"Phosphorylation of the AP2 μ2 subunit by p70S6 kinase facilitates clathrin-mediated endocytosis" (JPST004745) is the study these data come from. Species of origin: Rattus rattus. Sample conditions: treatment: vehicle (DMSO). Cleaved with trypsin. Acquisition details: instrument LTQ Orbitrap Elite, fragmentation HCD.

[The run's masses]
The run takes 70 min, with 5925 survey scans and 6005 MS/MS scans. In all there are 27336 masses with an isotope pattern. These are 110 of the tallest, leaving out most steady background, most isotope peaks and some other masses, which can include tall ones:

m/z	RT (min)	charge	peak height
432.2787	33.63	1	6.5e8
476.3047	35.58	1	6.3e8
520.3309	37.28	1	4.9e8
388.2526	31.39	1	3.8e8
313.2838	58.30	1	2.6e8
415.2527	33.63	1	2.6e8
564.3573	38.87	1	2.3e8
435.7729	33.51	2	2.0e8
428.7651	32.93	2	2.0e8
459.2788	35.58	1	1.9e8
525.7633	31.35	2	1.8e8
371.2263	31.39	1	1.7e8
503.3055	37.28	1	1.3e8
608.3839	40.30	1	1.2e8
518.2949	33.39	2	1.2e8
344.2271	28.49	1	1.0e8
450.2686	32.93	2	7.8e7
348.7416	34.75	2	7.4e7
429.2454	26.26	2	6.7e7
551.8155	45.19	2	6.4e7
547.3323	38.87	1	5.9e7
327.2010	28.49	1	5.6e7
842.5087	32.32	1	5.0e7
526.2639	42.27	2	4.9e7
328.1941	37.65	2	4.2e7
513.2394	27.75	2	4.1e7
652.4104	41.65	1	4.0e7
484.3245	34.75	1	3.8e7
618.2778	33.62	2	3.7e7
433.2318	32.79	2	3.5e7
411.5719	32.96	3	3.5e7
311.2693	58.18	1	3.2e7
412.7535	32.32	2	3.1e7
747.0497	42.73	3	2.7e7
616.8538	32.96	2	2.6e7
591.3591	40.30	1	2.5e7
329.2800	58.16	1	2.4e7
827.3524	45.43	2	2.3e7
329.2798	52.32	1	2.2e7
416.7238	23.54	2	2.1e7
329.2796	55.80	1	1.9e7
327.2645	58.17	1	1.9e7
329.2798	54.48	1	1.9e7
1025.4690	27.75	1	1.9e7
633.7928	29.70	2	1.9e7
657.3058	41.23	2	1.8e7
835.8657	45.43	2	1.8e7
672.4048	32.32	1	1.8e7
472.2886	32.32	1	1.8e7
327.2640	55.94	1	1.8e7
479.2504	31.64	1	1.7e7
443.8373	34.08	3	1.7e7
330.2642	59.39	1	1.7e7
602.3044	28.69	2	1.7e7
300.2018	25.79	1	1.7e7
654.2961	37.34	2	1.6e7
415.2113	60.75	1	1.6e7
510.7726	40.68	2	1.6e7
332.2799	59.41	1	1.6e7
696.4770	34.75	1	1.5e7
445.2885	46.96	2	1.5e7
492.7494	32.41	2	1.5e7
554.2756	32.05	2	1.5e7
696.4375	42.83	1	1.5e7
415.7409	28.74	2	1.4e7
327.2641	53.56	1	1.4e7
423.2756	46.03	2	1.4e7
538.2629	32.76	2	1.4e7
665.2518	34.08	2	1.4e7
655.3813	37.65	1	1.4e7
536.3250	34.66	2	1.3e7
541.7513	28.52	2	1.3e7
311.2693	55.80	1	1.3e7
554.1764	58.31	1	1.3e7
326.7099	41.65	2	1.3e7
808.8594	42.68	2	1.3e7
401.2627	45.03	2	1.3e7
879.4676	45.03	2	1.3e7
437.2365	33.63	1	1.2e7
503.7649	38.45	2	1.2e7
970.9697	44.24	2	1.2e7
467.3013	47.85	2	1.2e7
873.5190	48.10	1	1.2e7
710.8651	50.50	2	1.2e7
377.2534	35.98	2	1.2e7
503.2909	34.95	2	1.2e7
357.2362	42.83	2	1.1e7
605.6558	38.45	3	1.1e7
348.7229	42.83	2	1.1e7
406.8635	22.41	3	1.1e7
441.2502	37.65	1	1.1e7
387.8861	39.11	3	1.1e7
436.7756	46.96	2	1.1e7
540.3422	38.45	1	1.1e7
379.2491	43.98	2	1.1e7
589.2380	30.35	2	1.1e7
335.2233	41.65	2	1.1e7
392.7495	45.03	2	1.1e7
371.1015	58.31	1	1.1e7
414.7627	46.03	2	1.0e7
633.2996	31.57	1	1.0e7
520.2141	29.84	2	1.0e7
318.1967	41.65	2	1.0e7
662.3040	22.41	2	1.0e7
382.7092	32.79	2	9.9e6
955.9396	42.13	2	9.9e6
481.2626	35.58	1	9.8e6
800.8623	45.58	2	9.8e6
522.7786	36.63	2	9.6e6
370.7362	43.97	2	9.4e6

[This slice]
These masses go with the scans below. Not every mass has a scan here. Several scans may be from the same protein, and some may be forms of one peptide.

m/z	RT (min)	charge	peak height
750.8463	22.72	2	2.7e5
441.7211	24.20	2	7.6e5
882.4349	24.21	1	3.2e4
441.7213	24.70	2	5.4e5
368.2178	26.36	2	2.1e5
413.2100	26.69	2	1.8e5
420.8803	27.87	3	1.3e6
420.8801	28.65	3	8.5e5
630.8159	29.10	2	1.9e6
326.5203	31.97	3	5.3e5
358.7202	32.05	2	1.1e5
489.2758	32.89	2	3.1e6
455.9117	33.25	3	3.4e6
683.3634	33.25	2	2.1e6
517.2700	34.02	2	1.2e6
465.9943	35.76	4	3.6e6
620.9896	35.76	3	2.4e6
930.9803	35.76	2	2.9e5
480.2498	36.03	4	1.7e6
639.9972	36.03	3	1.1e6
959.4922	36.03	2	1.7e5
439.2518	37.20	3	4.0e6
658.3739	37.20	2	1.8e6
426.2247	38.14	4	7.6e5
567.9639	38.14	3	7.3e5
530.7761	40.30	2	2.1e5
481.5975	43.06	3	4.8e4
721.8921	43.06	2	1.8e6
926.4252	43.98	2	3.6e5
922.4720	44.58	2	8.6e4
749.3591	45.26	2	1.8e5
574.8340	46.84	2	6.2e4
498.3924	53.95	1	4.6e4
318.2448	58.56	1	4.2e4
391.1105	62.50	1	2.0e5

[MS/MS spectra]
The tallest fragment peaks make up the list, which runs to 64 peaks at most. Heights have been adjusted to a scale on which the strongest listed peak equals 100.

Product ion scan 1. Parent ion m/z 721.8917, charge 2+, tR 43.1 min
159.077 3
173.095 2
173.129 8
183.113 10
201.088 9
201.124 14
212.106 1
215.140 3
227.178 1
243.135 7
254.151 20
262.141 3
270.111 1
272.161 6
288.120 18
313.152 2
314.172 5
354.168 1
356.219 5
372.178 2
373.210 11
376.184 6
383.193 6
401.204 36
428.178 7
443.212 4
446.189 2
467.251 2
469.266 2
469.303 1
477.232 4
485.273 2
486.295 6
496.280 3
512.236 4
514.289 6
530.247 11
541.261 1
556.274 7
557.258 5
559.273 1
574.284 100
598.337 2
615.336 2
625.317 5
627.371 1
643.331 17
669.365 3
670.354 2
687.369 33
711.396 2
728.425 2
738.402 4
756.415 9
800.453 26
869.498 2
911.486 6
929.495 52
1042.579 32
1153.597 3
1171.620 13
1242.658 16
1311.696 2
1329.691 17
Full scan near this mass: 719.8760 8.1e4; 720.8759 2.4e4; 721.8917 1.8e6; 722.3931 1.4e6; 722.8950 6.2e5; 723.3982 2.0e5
Peptide matches:
  ISAEIELLPTNDK, 0.99
From: AP-2 complex subunit mu (Ap2m1, P84092, Rattus norvegicus)
Peak labels:
m/z 159.077: internal SA
m/z 173.129: a2
m/z 183.113: b2-H2O
m/z 201.088: internal AE
m/z 201.124: b2
m/z 215.140: internal EI-CO
m/z 227.178: internal LL
m/z 243.135: internal EI
m/z 254.151: b3-H2O
m/z 262.141: y2
m/z 270.111: internal SAE-H2O
m/z 272.161: b3
m/z 288.120: internal SAE
m/z 313.152: internal PTN
m/z 314.172: internal AEI
m/z 354.168: internal EIE-H2O
m/z 356.219: internal IEL
m/z 372.178: internal EIE
m/z 373.210: a4
m/z 376.184: y3
m/z 383.193: b4-H2O
m/z 401.204: b4
m/z 428.178: internal PTND
m/z 443.212: internal AEIE
m/z 469.303: internal IELL
m/z 477.232: y4
m/z 486.295: a5
m/z 496.280: b5-H2O
m/z 514.289: b5
m/z 556.274: y5-H2O
m/z 557.258: y5-NH3
m/z 574.284: y5
m/z 615.336: a6
m/z 625.317: b6-H2O
m/z 643.331: b6
m/z 687.369: y6
m/z 728.425: a7
m/z 738.402: b7-H2O
m/z 756.415: b7
m/z 800.453: y7
m/z 869.498: b8
m/z 911.486: y8-H2O
m/z 929.495: y8
m/z 1042.579: y9
m/z 1171.620: y10
m/z 1242.658: y11
m/z 1329.691: y12

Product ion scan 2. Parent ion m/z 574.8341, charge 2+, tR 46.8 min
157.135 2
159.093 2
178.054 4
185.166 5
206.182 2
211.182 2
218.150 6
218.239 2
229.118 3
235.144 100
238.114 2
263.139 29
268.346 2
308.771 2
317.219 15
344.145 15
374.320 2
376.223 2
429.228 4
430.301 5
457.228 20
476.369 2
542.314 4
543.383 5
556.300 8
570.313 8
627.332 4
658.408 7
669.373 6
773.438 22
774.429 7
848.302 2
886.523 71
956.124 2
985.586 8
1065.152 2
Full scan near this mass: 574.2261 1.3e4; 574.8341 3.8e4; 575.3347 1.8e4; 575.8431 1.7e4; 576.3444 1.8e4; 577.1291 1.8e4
Peptide matches:
  YVLDDLVIAK, 0.98
From: Exocyst complex component 3 (Exoc3, Q62825, Rattus norvegicus)
Peak labels:
m/z 218.150: y2
m/z 229.118: internal LD
m/z 235.144: a2
m/z 263.139: b2
m/z 344.145: internal LDD
m/z 376.223: b3
m/z 430.301: y4
m/z 457.228: internal LDDL
m/z 543.383: y5
m/z 658.408: y6
m/z 773.438: y7
m/z 886.523: y8
m/z 985.586: y9

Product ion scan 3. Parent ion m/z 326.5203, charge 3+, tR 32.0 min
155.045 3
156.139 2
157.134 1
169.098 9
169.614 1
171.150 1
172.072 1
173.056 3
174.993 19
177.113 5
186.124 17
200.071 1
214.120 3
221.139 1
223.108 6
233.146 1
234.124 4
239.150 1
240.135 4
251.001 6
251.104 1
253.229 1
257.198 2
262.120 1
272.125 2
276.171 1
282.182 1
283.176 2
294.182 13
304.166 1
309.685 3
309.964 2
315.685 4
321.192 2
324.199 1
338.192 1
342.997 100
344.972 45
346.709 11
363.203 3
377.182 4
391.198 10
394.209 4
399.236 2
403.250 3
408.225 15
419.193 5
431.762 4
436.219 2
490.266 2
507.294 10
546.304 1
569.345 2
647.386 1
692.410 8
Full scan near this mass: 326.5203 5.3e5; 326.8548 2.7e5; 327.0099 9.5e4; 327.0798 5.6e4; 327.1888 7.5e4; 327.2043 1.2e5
Peptide matches: unassigned

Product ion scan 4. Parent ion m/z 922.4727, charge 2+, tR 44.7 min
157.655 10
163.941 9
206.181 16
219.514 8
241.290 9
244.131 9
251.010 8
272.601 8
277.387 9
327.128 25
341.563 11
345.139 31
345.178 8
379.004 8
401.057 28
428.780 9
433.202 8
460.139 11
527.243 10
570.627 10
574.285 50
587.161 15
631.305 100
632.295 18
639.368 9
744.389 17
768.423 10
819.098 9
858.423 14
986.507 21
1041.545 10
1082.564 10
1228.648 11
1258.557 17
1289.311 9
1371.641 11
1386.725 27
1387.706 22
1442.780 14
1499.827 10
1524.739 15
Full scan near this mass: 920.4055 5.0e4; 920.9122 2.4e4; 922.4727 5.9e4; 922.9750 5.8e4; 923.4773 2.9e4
Peptide matches:
  ESQISAEIELLPTND[Carbamidomethyl]K, 0.35
From: AP-2 complex subunit mu (Ap2m1, P84092, Rattus norvegicus), if the peptide is right
Peak labels:
m/z 327.128: b3-H2O
m/z 345.139: b3
m/z 433.202: y3
m/z 527.243: b5-H2O
m/z 631.305: y5
m/z 744.389: y6
m/z 858.423: b8
m/z 986.507: y8
m/z 1082.564: y9-NH3
m/z 1228.648: y10
m/z 1386.725: y12

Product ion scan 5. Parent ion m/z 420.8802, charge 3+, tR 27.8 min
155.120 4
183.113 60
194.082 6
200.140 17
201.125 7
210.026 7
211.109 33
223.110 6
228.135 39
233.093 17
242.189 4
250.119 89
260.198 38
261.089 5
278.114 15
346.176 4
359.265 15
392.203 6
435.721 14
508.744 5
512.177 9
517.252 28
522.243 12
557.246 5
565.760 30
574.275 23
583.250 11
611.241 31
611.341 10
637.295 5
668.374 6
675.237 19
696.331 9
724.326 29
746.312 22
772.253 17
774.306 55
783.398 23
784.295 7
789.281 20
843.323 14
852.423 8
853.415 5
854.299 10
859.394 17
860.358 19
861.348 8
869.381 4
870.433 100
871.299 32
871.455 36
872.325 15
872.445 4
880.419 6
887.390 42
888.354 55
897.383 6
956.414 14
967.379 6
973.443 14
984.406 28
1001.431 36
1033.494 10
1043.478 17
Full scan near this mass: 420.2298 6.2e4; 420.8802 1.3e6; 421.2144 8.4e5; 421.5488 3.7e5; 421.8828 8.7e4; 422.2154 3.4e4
Peptide matches:
  LNYSDH[Carbamidomethyl]DVIK, 0.60
  LNYSDHD[Carbamidomethyl]VIK, 0.15
Too few site-determining ions to place the modification firmly.
From: AP-2 complex subunit mu (Ap2m1, P84092, Rattus norvegicus), if the peptide is right
Peak labels (best match):
m/z 200.140: a2
m/z 211.109: b2-NH3
m/z 228.135: b2
m/z 242.189: y2-H2O
m/z 260.198: y2
m/z 359.265: y3
m/z 392.203: y6++
m/z 435.721: y7++
m/z 508.744: y8-NH3++
m/z 512.177: internal SDH[Carbamidomethyl]D
m/z 517.252: y8++
m/z 565.760: y9-NH3++
m/z 574.275: y9++
m/z 668.374: y5
m/z 783.398: y6
m/z 852.423: y7-H2O
m/z 853.415: y7-NH3
m/z 870.433: y7
m/z 973.443: a8
m/z 984.406: b8-NH3
m/z 1001.431: b8
m/z 1033.494: y8

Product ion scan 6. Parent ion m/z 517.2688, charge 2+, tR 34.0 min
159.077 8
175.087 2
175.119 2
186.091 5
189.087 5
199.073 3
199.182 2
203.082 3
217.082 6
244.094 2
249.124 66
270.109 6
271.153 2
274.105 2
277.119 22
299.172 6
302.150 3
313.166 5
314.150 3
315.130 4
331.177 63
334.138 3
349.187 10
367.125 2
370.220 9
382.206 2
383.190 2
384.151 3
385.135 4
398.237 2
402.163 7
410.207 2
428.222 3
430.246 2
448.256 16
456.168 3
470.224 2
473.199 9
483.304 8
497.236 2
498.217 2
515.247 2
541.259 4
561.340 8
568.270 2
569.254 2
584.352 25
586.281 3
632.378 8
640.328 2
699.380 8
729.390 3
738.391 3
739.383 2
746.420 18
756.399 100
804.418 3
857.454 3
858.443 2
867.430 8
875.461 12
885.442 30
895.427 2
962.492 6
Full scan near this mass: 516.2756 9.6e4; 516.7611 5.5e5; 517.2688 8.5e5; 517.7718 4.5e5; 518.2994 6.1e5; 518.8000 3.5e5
Peptide matches:
  ASENAIVW[Oxidation]K, 0.75
From: AP-2 complex subunit mu (Ap2m1, P84092, Rattus norvegicus), if the peptide is right
Peak labels:
m/z 159.077: b2
m/z 270.109: b3-H2O
m/z 299.172: internal NAI
m/z 315.130: internal ENA
m/z 331.177: y2-H2O
m/z 349.187: y2
m/z 384.151: b4-H2O
m/z 385.135: b4-NH3
m/z 398.237: internal NAIV
m/z 402.163: b4
m/z 430.246: y3-H2O
m/z 448.256: y3
m/z 456.168: b5-NH3
m/z 473.199: b5
m/z 561.340: y4
m/z 568.270: b6-H2O
m/z 569.254: b6-NH3
m/z 586.281: b6
m/z 632.378: y5
m/z 729.390: y6-NH3
m/z 746.420: y6
m/z 857.454: y7-H2O
m/z 858.443: y7-NH3
m/z 875.461: y7
m/z 962.492: y8

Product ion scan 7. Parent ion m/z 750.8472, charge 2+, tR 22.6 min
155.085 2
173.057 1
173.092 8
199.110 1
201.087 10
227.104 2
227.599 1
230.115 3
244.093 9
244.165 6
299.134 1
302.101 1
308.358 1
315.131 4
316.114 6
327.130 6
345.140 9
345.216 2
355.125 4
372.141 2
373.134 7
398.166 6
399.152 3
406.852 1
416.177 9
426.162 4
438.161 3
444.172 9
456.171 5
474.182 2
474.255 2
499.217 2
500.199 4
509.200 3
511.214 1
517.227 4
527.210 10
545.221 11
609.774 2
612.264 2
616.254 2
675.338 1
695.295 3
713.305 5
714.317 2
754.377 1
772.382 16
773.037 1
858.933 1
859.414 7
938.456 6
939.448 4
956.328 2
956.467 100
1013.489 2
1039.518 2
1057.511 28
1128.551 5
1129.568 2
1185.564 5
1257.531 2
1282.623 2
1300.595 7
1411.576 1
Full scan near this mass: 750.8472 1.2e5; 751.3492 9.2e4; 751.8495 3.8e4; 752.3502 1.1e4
Peptide matches:
  AEDGAAPSPSSE[Carbamidomethyl]TPK, 0.30
From: Myristoylated alanine-rich C-kinase substrate (Marcks, P30009, Rattus norvegicus), if the peptide is right
Peak labels:
m/z 173.092: a2
m/z 201.087: b2
m/z 244.093: internal DGA
m/z 244.165: y2
m/z 315.131: internal DGAA
m/z 316.114: b3
m/z 345.140: a4
m/z 345.216: y3
m/z 355.125: b4-H2O
m/z 373.134: b4
m/z 416.177: a5
m/z 426.162: b5-H2O
m/z 444.172: b5
m/z 612.264: b7
m/z 1039.518: y10-H2O
m/z 1057.511: y10
m/z 1128.551: y11
m/z 1185.564: y12
m/z 1257.531: b13
m/z 1300.595: y13

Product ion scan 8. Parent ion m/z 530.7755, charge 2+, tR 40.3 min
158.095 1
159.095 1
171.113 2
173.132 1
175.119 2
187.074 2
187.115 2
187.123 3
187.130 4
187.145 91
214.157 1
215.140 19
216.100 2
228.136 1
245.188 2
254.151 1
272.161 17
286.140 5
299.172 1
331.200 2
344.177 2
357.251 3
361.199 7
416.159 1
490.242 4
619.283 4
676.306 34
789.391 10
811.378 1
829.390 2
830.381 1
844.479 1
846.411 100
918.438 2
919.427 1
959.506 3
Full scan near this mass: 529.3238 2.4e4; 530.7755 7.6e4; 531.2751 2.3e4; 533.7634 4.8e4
Peptide matches:
  TLGLGQ[Deamidated]EWR, 0.99
From: Multifunctional procollagen lysine hydroxylase and glycosyltransferase LH3 (Plod3, Q5U367, Rattus norvegicus)
Peak labels:
m/z 158.095: y1-NH3
m/z 171.113: internal LG
m/z 175.119: y1
m/z 187.145: a2
m/z 215.140: b2
m/z 228.136: internal GLG
m/z 254.151: b3-H2O
m/z 272.161: b3
m/z 344.177: y2-NH3
m/z 361.199: y2
m/z 490.242: y3
m/z 619.283: y4
m/z 676.306: y5
m/z 789.391: y6
m/z 829.390: y7-NH3
m/z 846.411: y7

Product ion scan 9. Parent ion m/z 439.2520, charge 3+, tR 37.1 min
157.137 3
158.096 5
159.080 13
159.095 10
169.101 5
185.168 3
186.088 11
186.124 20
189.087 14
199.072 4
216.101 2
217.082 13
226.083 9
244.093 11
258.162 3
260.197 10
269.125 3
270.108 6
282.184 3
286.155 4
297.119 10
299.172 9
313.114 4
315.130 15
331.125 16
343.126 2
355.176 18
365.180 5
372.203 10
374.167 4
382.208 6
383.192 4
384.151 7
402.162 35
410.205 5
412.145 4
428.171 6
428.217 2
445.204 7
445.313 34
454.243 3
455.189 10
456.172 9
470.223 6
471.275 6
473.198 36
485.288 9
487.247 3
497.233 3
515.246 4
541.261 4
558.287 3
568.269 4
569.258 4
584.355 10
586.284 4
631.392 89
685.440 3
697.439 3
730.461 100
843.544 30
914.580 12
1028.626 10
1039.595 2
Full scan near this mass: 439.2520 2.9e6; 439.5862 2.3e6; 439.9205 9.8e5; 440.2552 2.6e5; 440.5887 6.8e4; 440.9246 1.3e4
Peptide matches:
  ASENAIVWK[Carbamidomethyl]IK, 0.90
From: AP-2 complex subunit mu (Ap2m1, P84092, Rattus norvegicus)
Peak labels:
m/z 186.088: internal NA
m/z 189.087: internal SE-CO
m/z 199.072: internal SE-H2O
m/z 217.082: internal SE
m/z 226.083: internal EN-H2O
m/z 244.093: internal EN
m/z 258.162: internal VW-CO
m/z 260.197: y2
m/z 270.108: b3-H2O
m/z 286.155: internal VW
m/z 297.119: internal ENA-H2O
m/z 299.172: internal NAI
m/z 313.114: internal SEN-H2O
m/z 315.130: internal ENA
m/z 331.125: internal SEN
m/z 372.203: internal WK[Carbamidomethyl]
m/z 374.167: a4
m/z 384.151: b4-H2O
m/z 402.162: b4
m/z 428.217: internal ENAI
m/z 445.204: a5
m/z 445.313: y3
m/z 455.189: b5-H2O
m/z 456.172: b5-NH3
m/z 473.198: b5
m/z 485.288: internal WK[Carbamidomethyl]I
m/z 558.287: a6
m/z 568.269: b6-H2O
m/z 569.258: b6-NH3
m/z 584.355: internal IVWK[Carbamidomethyl]
m/z 586.284: b6
m/z 631.392: y4
m/z 730.461: y5
m/z 843.544: y6
m/z 914.580: y7
m/z 1028.626: y8

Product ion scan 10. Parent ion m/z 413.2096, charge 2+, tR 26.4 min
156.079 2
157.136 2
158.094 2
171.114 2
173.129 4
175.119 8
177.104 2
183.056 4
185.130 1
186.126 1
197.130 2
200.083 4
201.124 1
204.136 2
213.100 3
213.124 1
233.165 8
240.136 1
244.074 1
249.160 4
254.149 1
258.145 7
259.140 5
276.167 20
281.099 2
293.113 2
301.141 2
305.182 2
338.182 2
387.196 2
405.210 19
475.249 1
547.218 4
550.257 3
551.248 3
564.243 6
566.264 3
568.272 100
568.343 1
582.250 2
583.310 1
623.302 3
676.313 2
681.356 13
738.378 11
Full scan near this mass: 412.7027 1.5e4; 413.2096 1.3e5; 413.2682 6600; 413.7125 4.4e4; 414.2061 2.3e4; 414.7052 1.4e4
Peptide matches:
  SGIYETR, 0.99
From: AP-2 complex subunit mu (Ap2m1, P84092, Rattus norvegicus)
Peak labels:
m/z 158.094: y1-NH3
m/z 171.114: internal GI
m/z 175.119: y1
m/z 240.136: b3-H2O
m/z 258.145: b3
m/z 259.140: y2-NH3
m/z 276.167: y2
m/z 293.113: internal YE
m/z 387.196: y3-H2O
m/z 405.210: y3
m/z 551.248: y4-NH3
m/z 568.272: y4
m/z 681.356: y5
m/z 738.378: y6

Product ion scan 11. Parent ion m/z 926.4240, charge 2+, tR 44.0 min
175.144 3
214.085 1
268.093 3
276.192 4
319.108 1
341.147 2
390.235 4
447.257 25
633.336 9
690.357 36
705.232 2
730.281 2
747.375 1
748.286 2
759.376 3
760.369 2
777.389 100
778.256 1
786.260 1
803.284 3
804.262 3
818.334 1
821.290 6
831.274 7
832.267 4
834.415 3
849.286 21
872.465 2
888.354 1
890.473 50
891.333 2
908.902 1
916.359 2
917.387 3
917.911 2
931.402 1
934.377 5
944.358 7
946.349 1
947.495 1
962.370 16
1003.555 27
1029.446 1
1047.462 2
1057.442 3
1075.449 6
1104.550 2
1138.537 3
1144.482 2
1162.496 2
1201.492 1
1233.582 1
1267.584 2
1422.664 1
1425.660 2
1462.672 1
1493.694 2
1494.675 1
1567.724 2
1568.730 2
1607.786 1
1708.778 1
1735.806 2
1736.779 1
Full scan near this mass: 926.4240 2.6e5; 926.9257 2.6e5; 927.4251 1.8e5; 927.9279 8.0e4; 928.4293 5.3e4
Peptide matches:
  [Acetyl]-ASC[Carbamidomethyl]DRGC[Carbamidomethyl]LLSPGEIM[Oxidation]K, 0.75
  [Acetyl]-ASC[Carbamidomethyl]DRGC[Carbamidomethyl]LLSP[Oxidation]GEIMK, 0.05
Too few site-determining ions to place the modification firmly.
From: Protein Jade-1 (Jade1, A0A8I6AB02, Rattus norvegicus), if the peptide is right
Peak labels (best match):
m/z 690.357: y6
m/z 759.376: y7-H2O
m/z 760.369: y7-NH3
m/z 777.389: y7
m/z 831.274: b7-H2O
m/z 832.267: b7-NH3
m/z 849.286: b7
m/z 872.465: y8-H2O
m/z 890.473: y8
m/z 917.911: p-NH3++
m/z 944.358: b8-H2O
m/z 962.370: b8
m/z 1003.555: y9
m/z 1057.442: b9-H2O
m/z 1075.449: b9
m/z 1144.482: b10-H2O
m/z 1162.496: b10

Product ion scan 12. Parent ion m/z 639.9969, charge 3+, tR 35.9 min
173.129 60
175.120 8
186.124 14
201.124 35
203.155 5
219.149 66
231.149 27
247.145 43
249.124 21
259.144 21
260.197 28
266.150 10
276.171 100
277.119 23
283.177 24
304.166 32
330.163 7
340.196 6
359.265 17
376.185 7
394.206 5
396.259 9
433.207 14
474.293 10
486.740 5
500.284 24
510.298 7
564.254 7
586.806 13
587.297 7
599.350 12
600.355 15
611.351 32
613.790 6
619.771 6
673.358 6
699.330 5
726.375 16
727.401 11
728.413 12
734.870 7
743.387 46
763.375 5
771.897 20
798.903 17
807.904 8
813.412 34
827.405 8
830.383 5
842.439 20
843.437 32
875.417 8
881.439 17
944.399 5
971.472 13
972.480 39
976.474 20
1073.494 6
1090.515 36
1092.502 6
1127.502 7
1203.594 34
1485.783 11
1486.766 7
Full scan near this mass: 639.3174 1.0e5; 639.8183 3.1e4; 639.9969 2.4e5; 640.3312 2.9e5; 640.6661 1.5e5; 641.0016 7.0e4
Peptide matches:
  VFEPK[Glutaryl]LNYSDHDVIK, 0.90
From: AP-2 complex subunit mu (Ap2m1, P84092, Rattus norvegicus)
Peak labels:
m/z 219.149: a2
m/z 247.145: b2
m/z 260.197: y2
m/z 359.265: y3
m/z 376.185: b3
m/z 474.293: y4
m/z 611.351: y5
m/z 726.375: y6
m/z 763.375: y12-NH3++
m/z 771.897: y12++
m/z 813.412: y7
m/z 827.405: y13-H2O++
m/z 976.474: y8
m/z 1073.494: y9-NH3
m/z 1090.515: y9
m/z 1203.594: y10

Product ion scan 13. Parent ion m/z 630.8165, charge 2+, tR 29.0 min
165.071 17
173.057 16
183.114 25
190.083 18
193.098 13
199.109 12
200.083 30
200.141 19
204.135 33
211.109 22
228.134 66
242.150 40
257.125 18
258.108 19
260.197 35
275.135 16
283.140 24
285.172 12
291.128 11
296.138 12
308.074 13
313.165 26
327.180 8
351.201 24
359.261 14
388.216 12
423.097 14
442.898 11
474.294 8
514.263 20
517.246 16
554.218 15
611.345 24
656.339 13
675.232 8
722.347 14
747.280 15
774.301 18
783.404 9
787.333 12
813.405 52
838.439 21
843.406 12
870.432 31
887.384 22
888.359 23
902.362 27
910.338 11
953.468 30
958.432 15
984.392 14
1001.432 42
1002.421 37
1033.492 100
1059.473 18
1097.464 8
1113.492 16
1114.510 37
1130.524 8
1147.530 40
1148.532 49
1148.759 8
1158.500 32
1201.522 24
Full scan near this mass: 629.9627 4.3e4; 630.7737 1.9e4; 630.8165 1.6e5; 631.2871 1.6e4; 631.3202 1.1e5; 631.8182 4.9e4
Relative to scan 12, the neutral mass is about 657.35 Da lighter. Shared peaks include scan 12's y2, y3, y4 and y5.
Peptide matches:
  LNYSD[Carbamidomethyl]HDVIK, 0.65
  LNYSDH[Carbamidomethyl]DVIK, 0.10
Too few site-determining ions to place the modification firmly.
From: AP-2 complex subunit mu (Ap2m1, P84092, Rattus norvegicus), if the peptide is right
Peak labels (best match):
m/z 200.141: a2
m/z 211.109: b2-NH3
m/z 228.134: b2
m/z 260.197: y2
m/z 359.261: y3
m/z 474.294: y4
m/z 517.246: y8++
m/z 611.345: y5
m/z 783.404: y6
m/z 787.333: b6
m/z 870.432: y7
m/z 902.362: b7
m/z 984.392: b8-NH3
m/z 1001.432: b8
m/z 1033.492: y8
m/z 1114.510: b9
m/z 1130.524: y9-NH3
m/z 1147.530: y9
m/z 1148.532: y9 13C

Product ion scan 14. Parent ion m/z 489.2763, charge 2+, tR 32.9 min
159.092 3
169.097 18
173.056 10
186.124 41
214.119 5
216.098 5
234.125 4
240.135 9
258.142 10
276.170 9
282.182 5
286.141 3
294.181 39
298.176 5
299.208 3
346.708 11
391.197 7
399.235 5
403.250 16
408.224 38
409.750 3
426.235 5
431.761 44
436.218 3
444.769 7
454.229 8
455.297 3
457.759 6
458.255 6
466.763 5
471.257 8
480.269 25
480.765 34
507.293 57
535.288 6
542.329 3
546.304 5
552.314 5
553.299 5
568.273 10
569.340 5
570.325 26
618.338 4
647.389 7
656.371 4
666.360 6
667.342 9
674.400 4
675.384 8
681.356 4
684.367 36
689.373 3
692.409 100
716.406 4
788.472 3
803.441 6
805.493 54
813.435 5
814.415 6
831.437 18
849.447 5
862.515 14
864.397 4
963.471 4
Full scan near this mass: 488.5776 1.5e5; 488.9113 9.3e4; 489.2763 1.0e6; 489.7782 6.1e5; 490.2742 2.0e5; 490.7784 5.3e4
Peptide matches:
  DGIKFK[Glutaryl]R, 0.75
Peak labels:
m/z 173.056: b2
m/z 258.142: a3
m/z 276.170: internal KF
m/z 286.141: b3
m/z 299.208: internal GIK
m/z 346.708: y4++
m/z 399.235: y2-H2O
m/z 403.250: y5++
m/z 431.761: y6++
m/z 480.269: p-H2O++
m/z 480.765: p-NH3++
m/z 546.304: y3-H2O
m/z 674.400: y4-H2O
m/z 675.384: y4-NH3
m/z 692.409: y4
m/z 788.472: y5-NH3
m/z 805.493: y5
m/z 862.515: y6

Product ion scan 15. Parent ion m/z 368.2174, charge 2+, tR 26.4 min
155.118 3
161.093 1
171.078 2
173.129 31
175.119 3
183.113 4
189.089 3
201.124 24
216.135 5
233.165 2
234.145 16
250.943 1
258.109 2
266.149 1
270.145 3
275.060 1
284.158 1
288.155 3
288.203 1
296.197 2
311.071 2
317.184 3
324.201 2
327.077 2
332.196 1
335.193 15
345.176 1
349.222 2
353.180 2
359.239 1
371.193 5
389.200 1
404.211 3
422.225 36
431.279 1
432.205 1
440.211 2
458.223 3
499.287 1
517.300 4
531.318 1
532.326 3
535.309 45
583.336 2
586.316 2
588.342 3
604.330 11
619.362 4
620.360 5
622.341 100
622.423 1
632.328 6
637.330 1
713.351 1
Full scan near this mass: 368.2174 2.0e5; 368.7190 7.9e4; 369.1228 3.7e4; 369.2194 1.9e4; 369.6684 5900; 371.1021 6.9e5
Peptide matches:
  LSLSTSK, 0.99
From: Delta-1-pyrroline-5-carboxylate synthase (Aldh18a1, A0A8I6AAN3, Rattus norvegicus)
Peak labels:
m/z 161.093: internal ST-CO
m/z 171.078: internal ST-H2O
m/z 173.129: a2
m/z 183.113: b2-H2O
m/z 189.089: internal ST
m/z 201.124: b2
m/z 216.135: y2-H2O
m/z 234.145: y2
m/z 270.145: internal SLS-H2O
m/z 288.155: internal SLS
m/z 296.197: b3-H2O
m/z 317.184: y3-H2O
m/z 335.193: y3
m/z 404.211: y4-H2O
m/z 422.225: y4
m/z 517.300: y5-H2O
m/z 535.309: y5
m/z 604.330: y6-H2O
m/z 622.341: y6

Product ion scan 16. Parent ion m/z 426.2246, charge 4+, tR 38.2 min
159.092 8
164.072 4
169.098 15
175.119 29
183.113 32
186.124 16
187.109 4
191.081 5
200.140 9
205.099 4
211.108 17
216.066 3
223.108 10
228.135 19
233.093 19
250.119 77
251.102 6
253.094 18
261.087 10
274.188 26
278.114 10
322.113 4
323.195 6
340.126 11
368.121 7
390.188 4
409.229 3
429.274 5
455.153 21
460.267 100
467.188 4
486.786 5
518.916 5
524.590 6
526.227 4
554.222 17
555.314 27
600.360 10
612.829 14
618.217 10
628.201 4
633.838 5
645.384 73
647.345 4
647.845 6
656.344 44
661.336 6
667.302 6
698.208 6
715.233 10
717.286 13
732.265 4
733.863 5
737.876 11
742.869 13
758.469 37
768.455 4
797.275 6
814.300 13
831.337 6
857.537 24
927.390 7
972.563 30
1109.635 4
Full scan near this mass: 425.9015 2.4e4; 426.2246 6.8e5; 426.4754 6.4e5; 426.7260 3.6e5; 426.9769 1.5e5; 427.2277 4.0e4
Peptide matches:
  LNYSDHDVIK[Carbamidomethyl]WVR, 0.90
From: AP-2 complex subunit mu (Ap2m1, P84092, Rattus norvegicus)
Peak labels:
m/z 159.092: Imm-W
m/z 175.119: y1
m/z 200.140: a2
m/z 211.108: b2-NH3
m/z 223.108: internal YS-CO
m/z 228.135: b2
m/z 233.093: internal YS-H2O
m/z 250.119: internal NY-CO
m/z 251.102: internal YS
m/z 253.094: internal DH
m/z 274.188: y2
m/z 278.114: internal NY
m/z 322.113: internal SDH-H2O
m/z 323.195: y4++
m/z 340.126: internal SDH
m/z 368.121: internal DHD
m/z 429.274: y6++
m/z 455.153: internal SDHD
m/z 460.267: y3
m/z 467.188: internal DHDV
m/z 486.786: y7++
m/z 555.314: y8++
m/z 612.829: y9++
m/z 645.384: y4
m/z 647.345: y10-H2O++
m/z 647.845: y10-H2O++ 13C
m/z 656.344: y10++
m/z 737.876: y11++
m/z 758.469: y5
m/z 857.537: y6
m/z 927.390: b8-NH3
m/z 972.563: y7

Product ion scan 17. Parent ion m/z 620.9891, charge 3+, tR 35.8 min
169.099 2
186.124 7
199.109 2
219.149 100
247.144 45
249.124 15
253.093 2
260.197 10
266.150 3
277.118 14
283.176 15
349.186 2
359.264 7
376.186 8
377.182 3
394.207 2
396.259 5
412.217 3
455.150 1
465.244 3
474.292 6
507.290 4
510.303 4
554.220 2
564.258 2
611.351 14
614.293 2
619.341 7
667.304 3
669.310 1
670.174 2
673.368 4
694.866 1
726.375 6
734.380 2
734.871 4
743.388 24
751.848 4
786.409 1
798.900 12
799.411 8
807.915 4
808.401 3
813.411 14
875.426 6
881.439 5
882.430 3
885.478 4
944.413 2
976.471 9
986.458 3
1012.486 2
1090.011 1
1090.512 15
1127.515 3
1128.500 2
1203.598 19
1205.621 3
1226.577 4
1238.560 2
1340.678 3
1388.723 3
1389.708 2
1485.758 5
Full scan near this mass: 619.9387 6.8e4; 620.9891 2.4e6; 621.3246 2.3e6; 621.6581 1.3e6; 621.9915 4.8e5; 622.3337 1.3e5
Compared with scan 12, this peptide measures about 57.02 Da lighter. Shared peaks include scan 12's y3, y4, y5, y6, y7, y8, y9 and y10. Shifted by that mass, divided by the ion's charge: scan 12's y12++ to 743.388.
Peptide matches:
  VFEPK[Carbamidomethyl]LNYSDHDVIK, 0.90
From: AP-2 complex subunit mu (Ap2m1, P84092, Rattus norvegicus)
Peak labels:
m/z 219.149: a2
m/z 247.144: b2
m/z 249.124: internal FE-CO
m/z 253.093: internal DH
m/z 260.197: y2
m/z 277.118: internal FE
m/z 283.176: internal PK[Carbamidomethyl]
m/z 359.264: y3
m/z 376.186: b3
m/z 394.207: internal EPK[Carbamidomethyl]-H2O
m/z 396.259: internal PK[Carbamidomethyl]L
m/z 412.217: internal EPK[Carbamidomethyl]
m/z 455.150: internal SDHD
m/z 465.244: internal HDVI
m/z 474.292: y4
m/z 510.303: internal PK[Carbamidomethyl]LN
m/z 611.351: y5
m/z 673.368: internal PK[Carbamidomethyl]LNY
m/z 694.866: y11++
m/z 726.375: y6
m/z 734.380: y12-H2O++
m/z 734.871: y12-NH3++
m/z 743.388: y12++
m/z 751.848: b12++
m/z 798.900: y13-H2O++
m/z 807.915: y13++
m/z 813.411: y7
m/z 881.439: y14++
m/z 885.478: b7
m/z 976.471: y8
m/z 1090.512: y9
m/z 1203.598: y10
m/z 1388.723: y11
m/z 1485.758: y12

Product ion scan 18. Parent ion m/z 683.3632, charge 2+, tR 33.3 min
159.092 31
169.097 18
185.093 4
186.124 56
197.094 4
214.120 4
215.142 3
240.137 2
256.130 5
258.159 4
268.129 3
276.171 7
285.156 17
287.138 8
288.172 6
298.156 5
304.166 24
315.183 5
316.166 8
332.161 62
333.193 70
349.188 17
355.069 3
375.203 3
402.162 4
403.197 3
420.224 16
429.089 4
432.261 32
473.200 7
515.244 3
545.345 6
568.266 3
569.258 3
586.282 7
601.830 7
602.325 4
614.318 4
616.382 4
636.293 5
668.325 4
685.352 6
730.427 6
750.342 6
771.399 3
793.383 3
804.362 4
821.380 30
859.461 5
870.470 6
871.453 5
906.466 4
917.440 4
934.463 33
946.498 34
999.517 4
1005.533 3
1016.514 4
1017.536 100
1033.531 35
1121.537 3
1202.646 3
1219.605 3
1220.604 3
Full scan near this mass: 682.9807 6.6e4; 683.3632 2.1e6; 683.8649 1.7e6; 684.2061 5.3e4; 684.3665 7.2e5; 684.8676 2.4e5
Peptide matches:
  YK[Carbamidomethyl]ASENAIVWK, 0.90
From: AP-2 complex subunit mu (Ap2m1, P84092, Rattus norvegicus)
Peak labels:
m/z 159.092: Imm-W
m/z 315.183: y2-H2O
m/z 316.166: y2-NH3
m/z 332.161: b2-NH3
m/z 333.193: y2
m/z 349.188: b2
m/z 402.162: internal ASEN
m/z 403.197: b3-NH3
m/z 420.224: b3
m/z 432.261: y3
m/z 545.345: y4
m/z 601.830: y10++
m/z 616.382: y5
m/z 636.293: b5
m/z 730.427: y6
m/z 750.342: b6
m/z 793.383: a7
m/z 821.380: b7
m/z 859.461: y7
m/z 906.466: a8
m/z 917.440: b8-NH3
m/z 934.463: b8
m/z 946.498: y8
m/z 999.517: y9-H2O
m/z 1005.533: a9
m/z 1016.514: b9-NH3
m/z 1017.536: y9
m/z 1033.531: b9
m/z 1202.646: y10
m/z 1219.605: b10
m/z 1220.604: b10 13C

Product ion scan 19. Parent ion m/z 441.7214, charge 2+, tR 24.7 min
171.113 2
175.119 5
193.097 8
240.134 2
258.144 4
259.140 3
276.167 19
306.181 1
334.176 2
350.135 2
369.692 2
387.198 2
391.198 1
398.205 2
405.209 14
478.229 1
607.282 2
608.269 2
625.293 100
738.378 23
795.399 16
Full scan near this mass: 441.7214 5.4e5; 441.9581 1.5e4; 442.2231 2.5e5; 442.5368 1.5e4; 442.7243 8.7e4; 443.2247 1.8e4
Peptide matches: no peptide assigned

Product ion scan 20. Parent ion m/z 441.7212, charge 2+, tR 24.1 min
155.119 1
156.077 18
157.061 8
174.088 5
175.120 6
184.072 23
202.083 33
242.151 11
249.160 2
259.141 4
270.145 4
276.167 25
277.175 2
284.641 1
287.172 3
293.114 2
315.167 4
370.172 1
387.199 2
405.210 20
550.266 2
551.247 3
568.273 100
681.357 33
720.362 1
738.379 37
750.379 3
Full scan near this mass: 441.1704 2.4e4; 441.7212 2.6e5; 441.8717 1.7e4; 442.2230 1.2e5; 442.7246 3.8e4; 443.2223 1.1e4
Compared with scan 10, this peptide measures about 57.02 Da heavier. Recurring here: scan 10's y1, y2, y3, y4, y5 and y6. Moved by the same mass: that scan's b3 to 315.167.
Peptide matches:
  [Carbamidomethyl]-SGIYETR, 0.90
From: AP-2 complex subunit mu (Ap2m1, P84092, Rattus norvegicus)
Peak labels:
m/z 174.088: a2
m/z 175.120: y1
m/z 184.072: b2-H2O
m/z 202.083: b2
m/z 259.141: y2-NH3
m/z 276.167: y2
m/z 284.641: y4++
m/z 287.172: a3
m/z 293.114: internal YE
m/z 315.167: b3
m/z 387.199: y3-H2O
m/z 405.210: y3
m/z 550.266: y4-H2O
m/z 551.247: y4-NH3
m/z 568.273: y4
m/z 681.357: y5
m/z 720.362: y6-H2O
m/z 738.379: y6

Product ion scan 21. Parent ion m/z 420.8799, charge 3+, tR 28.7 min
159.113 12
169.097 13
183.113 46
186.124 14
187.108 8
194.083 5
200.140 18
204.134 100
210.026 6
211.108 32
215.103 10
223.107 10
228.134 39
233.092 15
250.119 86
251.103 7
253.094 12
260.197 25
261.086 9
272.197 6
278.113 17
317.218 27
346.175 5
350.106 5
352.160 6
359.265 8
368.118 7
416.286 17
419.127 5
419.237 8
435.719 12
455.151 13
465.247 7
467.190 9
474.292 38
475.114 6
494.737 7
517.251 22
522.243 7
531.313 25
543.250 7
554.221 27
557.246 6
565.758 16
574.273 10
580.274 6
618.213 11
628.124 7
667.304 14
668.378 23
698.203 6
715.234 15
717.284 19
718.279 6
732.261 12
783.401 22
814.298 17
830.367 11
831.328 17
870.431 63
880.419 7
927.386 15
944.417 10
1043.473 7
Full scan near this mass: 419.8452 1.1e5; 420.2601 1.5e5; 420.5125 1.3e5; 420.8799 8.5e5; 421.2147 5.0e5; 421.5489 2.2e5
Peptide matches: no peptide assigned

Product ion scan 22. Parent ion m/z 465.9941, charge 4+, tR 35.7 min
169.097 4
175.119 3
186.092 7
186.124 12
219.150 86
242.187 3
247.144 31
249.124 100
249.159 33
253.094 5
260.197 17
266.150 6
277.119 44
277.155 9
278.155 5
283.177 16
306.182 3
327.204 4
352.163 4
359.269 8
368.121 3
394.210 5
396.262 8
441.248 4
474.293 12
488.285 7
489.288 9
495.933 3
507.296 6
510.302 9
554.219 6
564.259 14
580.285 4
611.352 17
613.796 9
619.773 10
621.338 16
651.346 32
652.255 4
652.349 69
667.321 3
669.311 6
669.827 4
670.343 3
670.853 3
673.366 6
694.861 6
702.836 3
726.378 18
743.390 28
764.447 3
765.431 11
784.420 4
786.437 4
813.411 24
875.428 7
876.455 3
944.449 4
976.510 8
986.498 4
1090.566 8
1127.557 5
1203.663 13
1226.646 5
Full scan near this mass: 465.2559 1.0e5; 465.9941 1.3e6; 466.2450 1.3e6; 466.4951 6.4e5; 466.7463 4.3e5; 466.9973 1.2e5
Same neutral mass as scan 17, in a different charge state and at about the same time. The peaks in common include scan 17's y2, y3, y4, y5, y6, y7, y11++ and y12++.
Peptide matches:
  VFEPK[Carbamidomethyl]LNYSDHDVIK, 0.70
From: AP-2 complex subunit mu (Ap2m1, P84092, Rattus norvegicus), if the peptide is right
Peak labels:
m/z 219.150: a2
m/z 242.187: y2-H2O
m/z 247.144: b2
m/z 260.197: y2
m/z 306.182: y5++
m/z 352.163: internal HDV
m/z 359.269: y3
m/z 368.121: internal DHD
m/z 396.262: internal PK[Carbamidomethyl]L
m/z 474.293: y4
m/z 495.933: y12+++
m/z 510.302: internal PK[Carbamidomethyl]LN
m/z 611.352: y5
m/z 673.366: internal PK[Carbamidomethyl]LNY
m/z 694.861: y11++
m/z 726.378: y6
m/z 743.390: y12++
m/z 813.411: y7

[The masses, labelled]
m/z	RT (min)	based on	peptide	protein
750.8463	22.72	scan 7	AEDGAAPSPSSE[Carbamidomethyl]TPK (only a guess)	Marcks, if the peptide is right
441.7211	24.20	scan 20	[Carbamidomethyl]-SGIYETR	Ap2m1
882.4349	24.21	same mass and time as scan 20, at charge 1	[Carbamidomethyl]-SGIYETR	Ap2m1
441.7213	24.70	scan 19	not assigned	-
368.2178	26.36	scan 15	LSLSTSK	Aldh18a1
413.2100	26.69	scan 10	SGIYETR	Ap2m1
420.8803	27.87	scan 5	LNYSDH[Carbamidomethyl]DVIK (uncertain)	Ap2m1, if the peptide is right
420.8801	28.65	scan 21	not assigned	-
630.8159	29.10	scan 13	LNYSD[Carbamidomethyl]HDVIK (uncertain)	Ap2m1, if the peptide is right
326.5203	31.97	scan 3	not assigned	-
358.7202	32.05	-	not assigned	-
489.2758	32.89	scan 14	DGIKFK[Glutaryl]R (uncertain)	-
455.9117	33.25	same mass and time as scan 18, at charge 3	YK[Carbamidomethyl]ASENAIVWK	Ap2m1
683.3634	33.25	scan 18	YK[Carbamidomethyl]ASENAIVWK	Ap2m1
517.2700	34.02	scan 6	ASENAIVW[Oxidation]K (uncertain)	Ap2m1, if the peptide is right
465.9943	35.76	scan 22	VFEPK[Carbamidomethyl]LNYSDHDVIK (uncertain)	Ap2m1, if the peptide is right
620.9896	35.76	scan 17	VFEPK[Carbamidomethyl]LNYSDHDVIK	Ap2m1
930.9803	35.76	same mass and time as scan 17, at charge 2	VFEPK[Carbamidomethyl]LNYSDHDVIK	Ap2m1
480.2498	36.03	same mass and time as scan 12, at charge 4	VFEPK[Glutaryl]LNYSDHDVIK	Ap2m1
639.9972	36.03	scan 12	VFEPK[Glutaryl]LNYSDHDVIK	Ap2m1
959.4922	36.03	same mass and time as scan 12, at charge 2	VFEPK[Glutaryl]LNYSDHDVIK	Ap2m1
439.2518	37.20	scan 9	ASENAIVWK[Carbamidomethyl]IK	Ap2m1
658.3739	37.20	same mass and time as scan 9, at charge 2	ASENAIVWK[Carbamidomethyl]IK	Ap2m1
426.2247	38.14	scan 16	LNYSDHDVIK[Carbamidomethyl]WVR	Ap2m1
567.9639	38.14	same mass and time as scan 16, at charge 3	LNYSDHDVIK[Carbamidomethyl]WVR	Ap2m1
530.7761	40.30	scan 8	TLGLGQ[Deamidated]EWR	Plod3
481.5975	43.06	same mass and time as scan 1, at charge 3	ISAEIELLPTNDK	Ap2m1
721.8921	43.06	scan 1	ISAEIELLPTNDK	Ap2m1
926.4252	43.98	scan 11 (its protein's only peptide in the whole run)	[Acetyl]-ASC[Carbamidomethyl]DRGC[Carbamidomethyl]LLSPGEIM[Oxidation]K (uncertain)	Jade1, if the peptide is right (rests on one peptide)
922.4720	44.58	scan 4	ESQISAEIELLPTND[Carbamidomethyl]K (only a guess)	Ap2m1, if the peptide is right
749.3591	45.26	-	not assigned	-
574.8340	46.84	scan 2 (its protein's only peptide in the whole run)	YVLDDLVIAK	Exoc3 (rests on one peptide)
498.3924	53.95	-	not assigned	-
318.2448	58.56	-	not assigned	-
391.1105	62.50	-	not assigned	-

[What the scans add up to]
- Scans 1, 9, 10, 12, 16, 17, 18 and 20: 6 peptides of AP-2 complex subunit mu (Ap2m1, P84092, Rattus norvegicus). These scans cover residues 344-356, 366-378, 406-423 and 428-434 of its 435 residues. Scans 4, 5, 6, 13 and 22 may belong here too.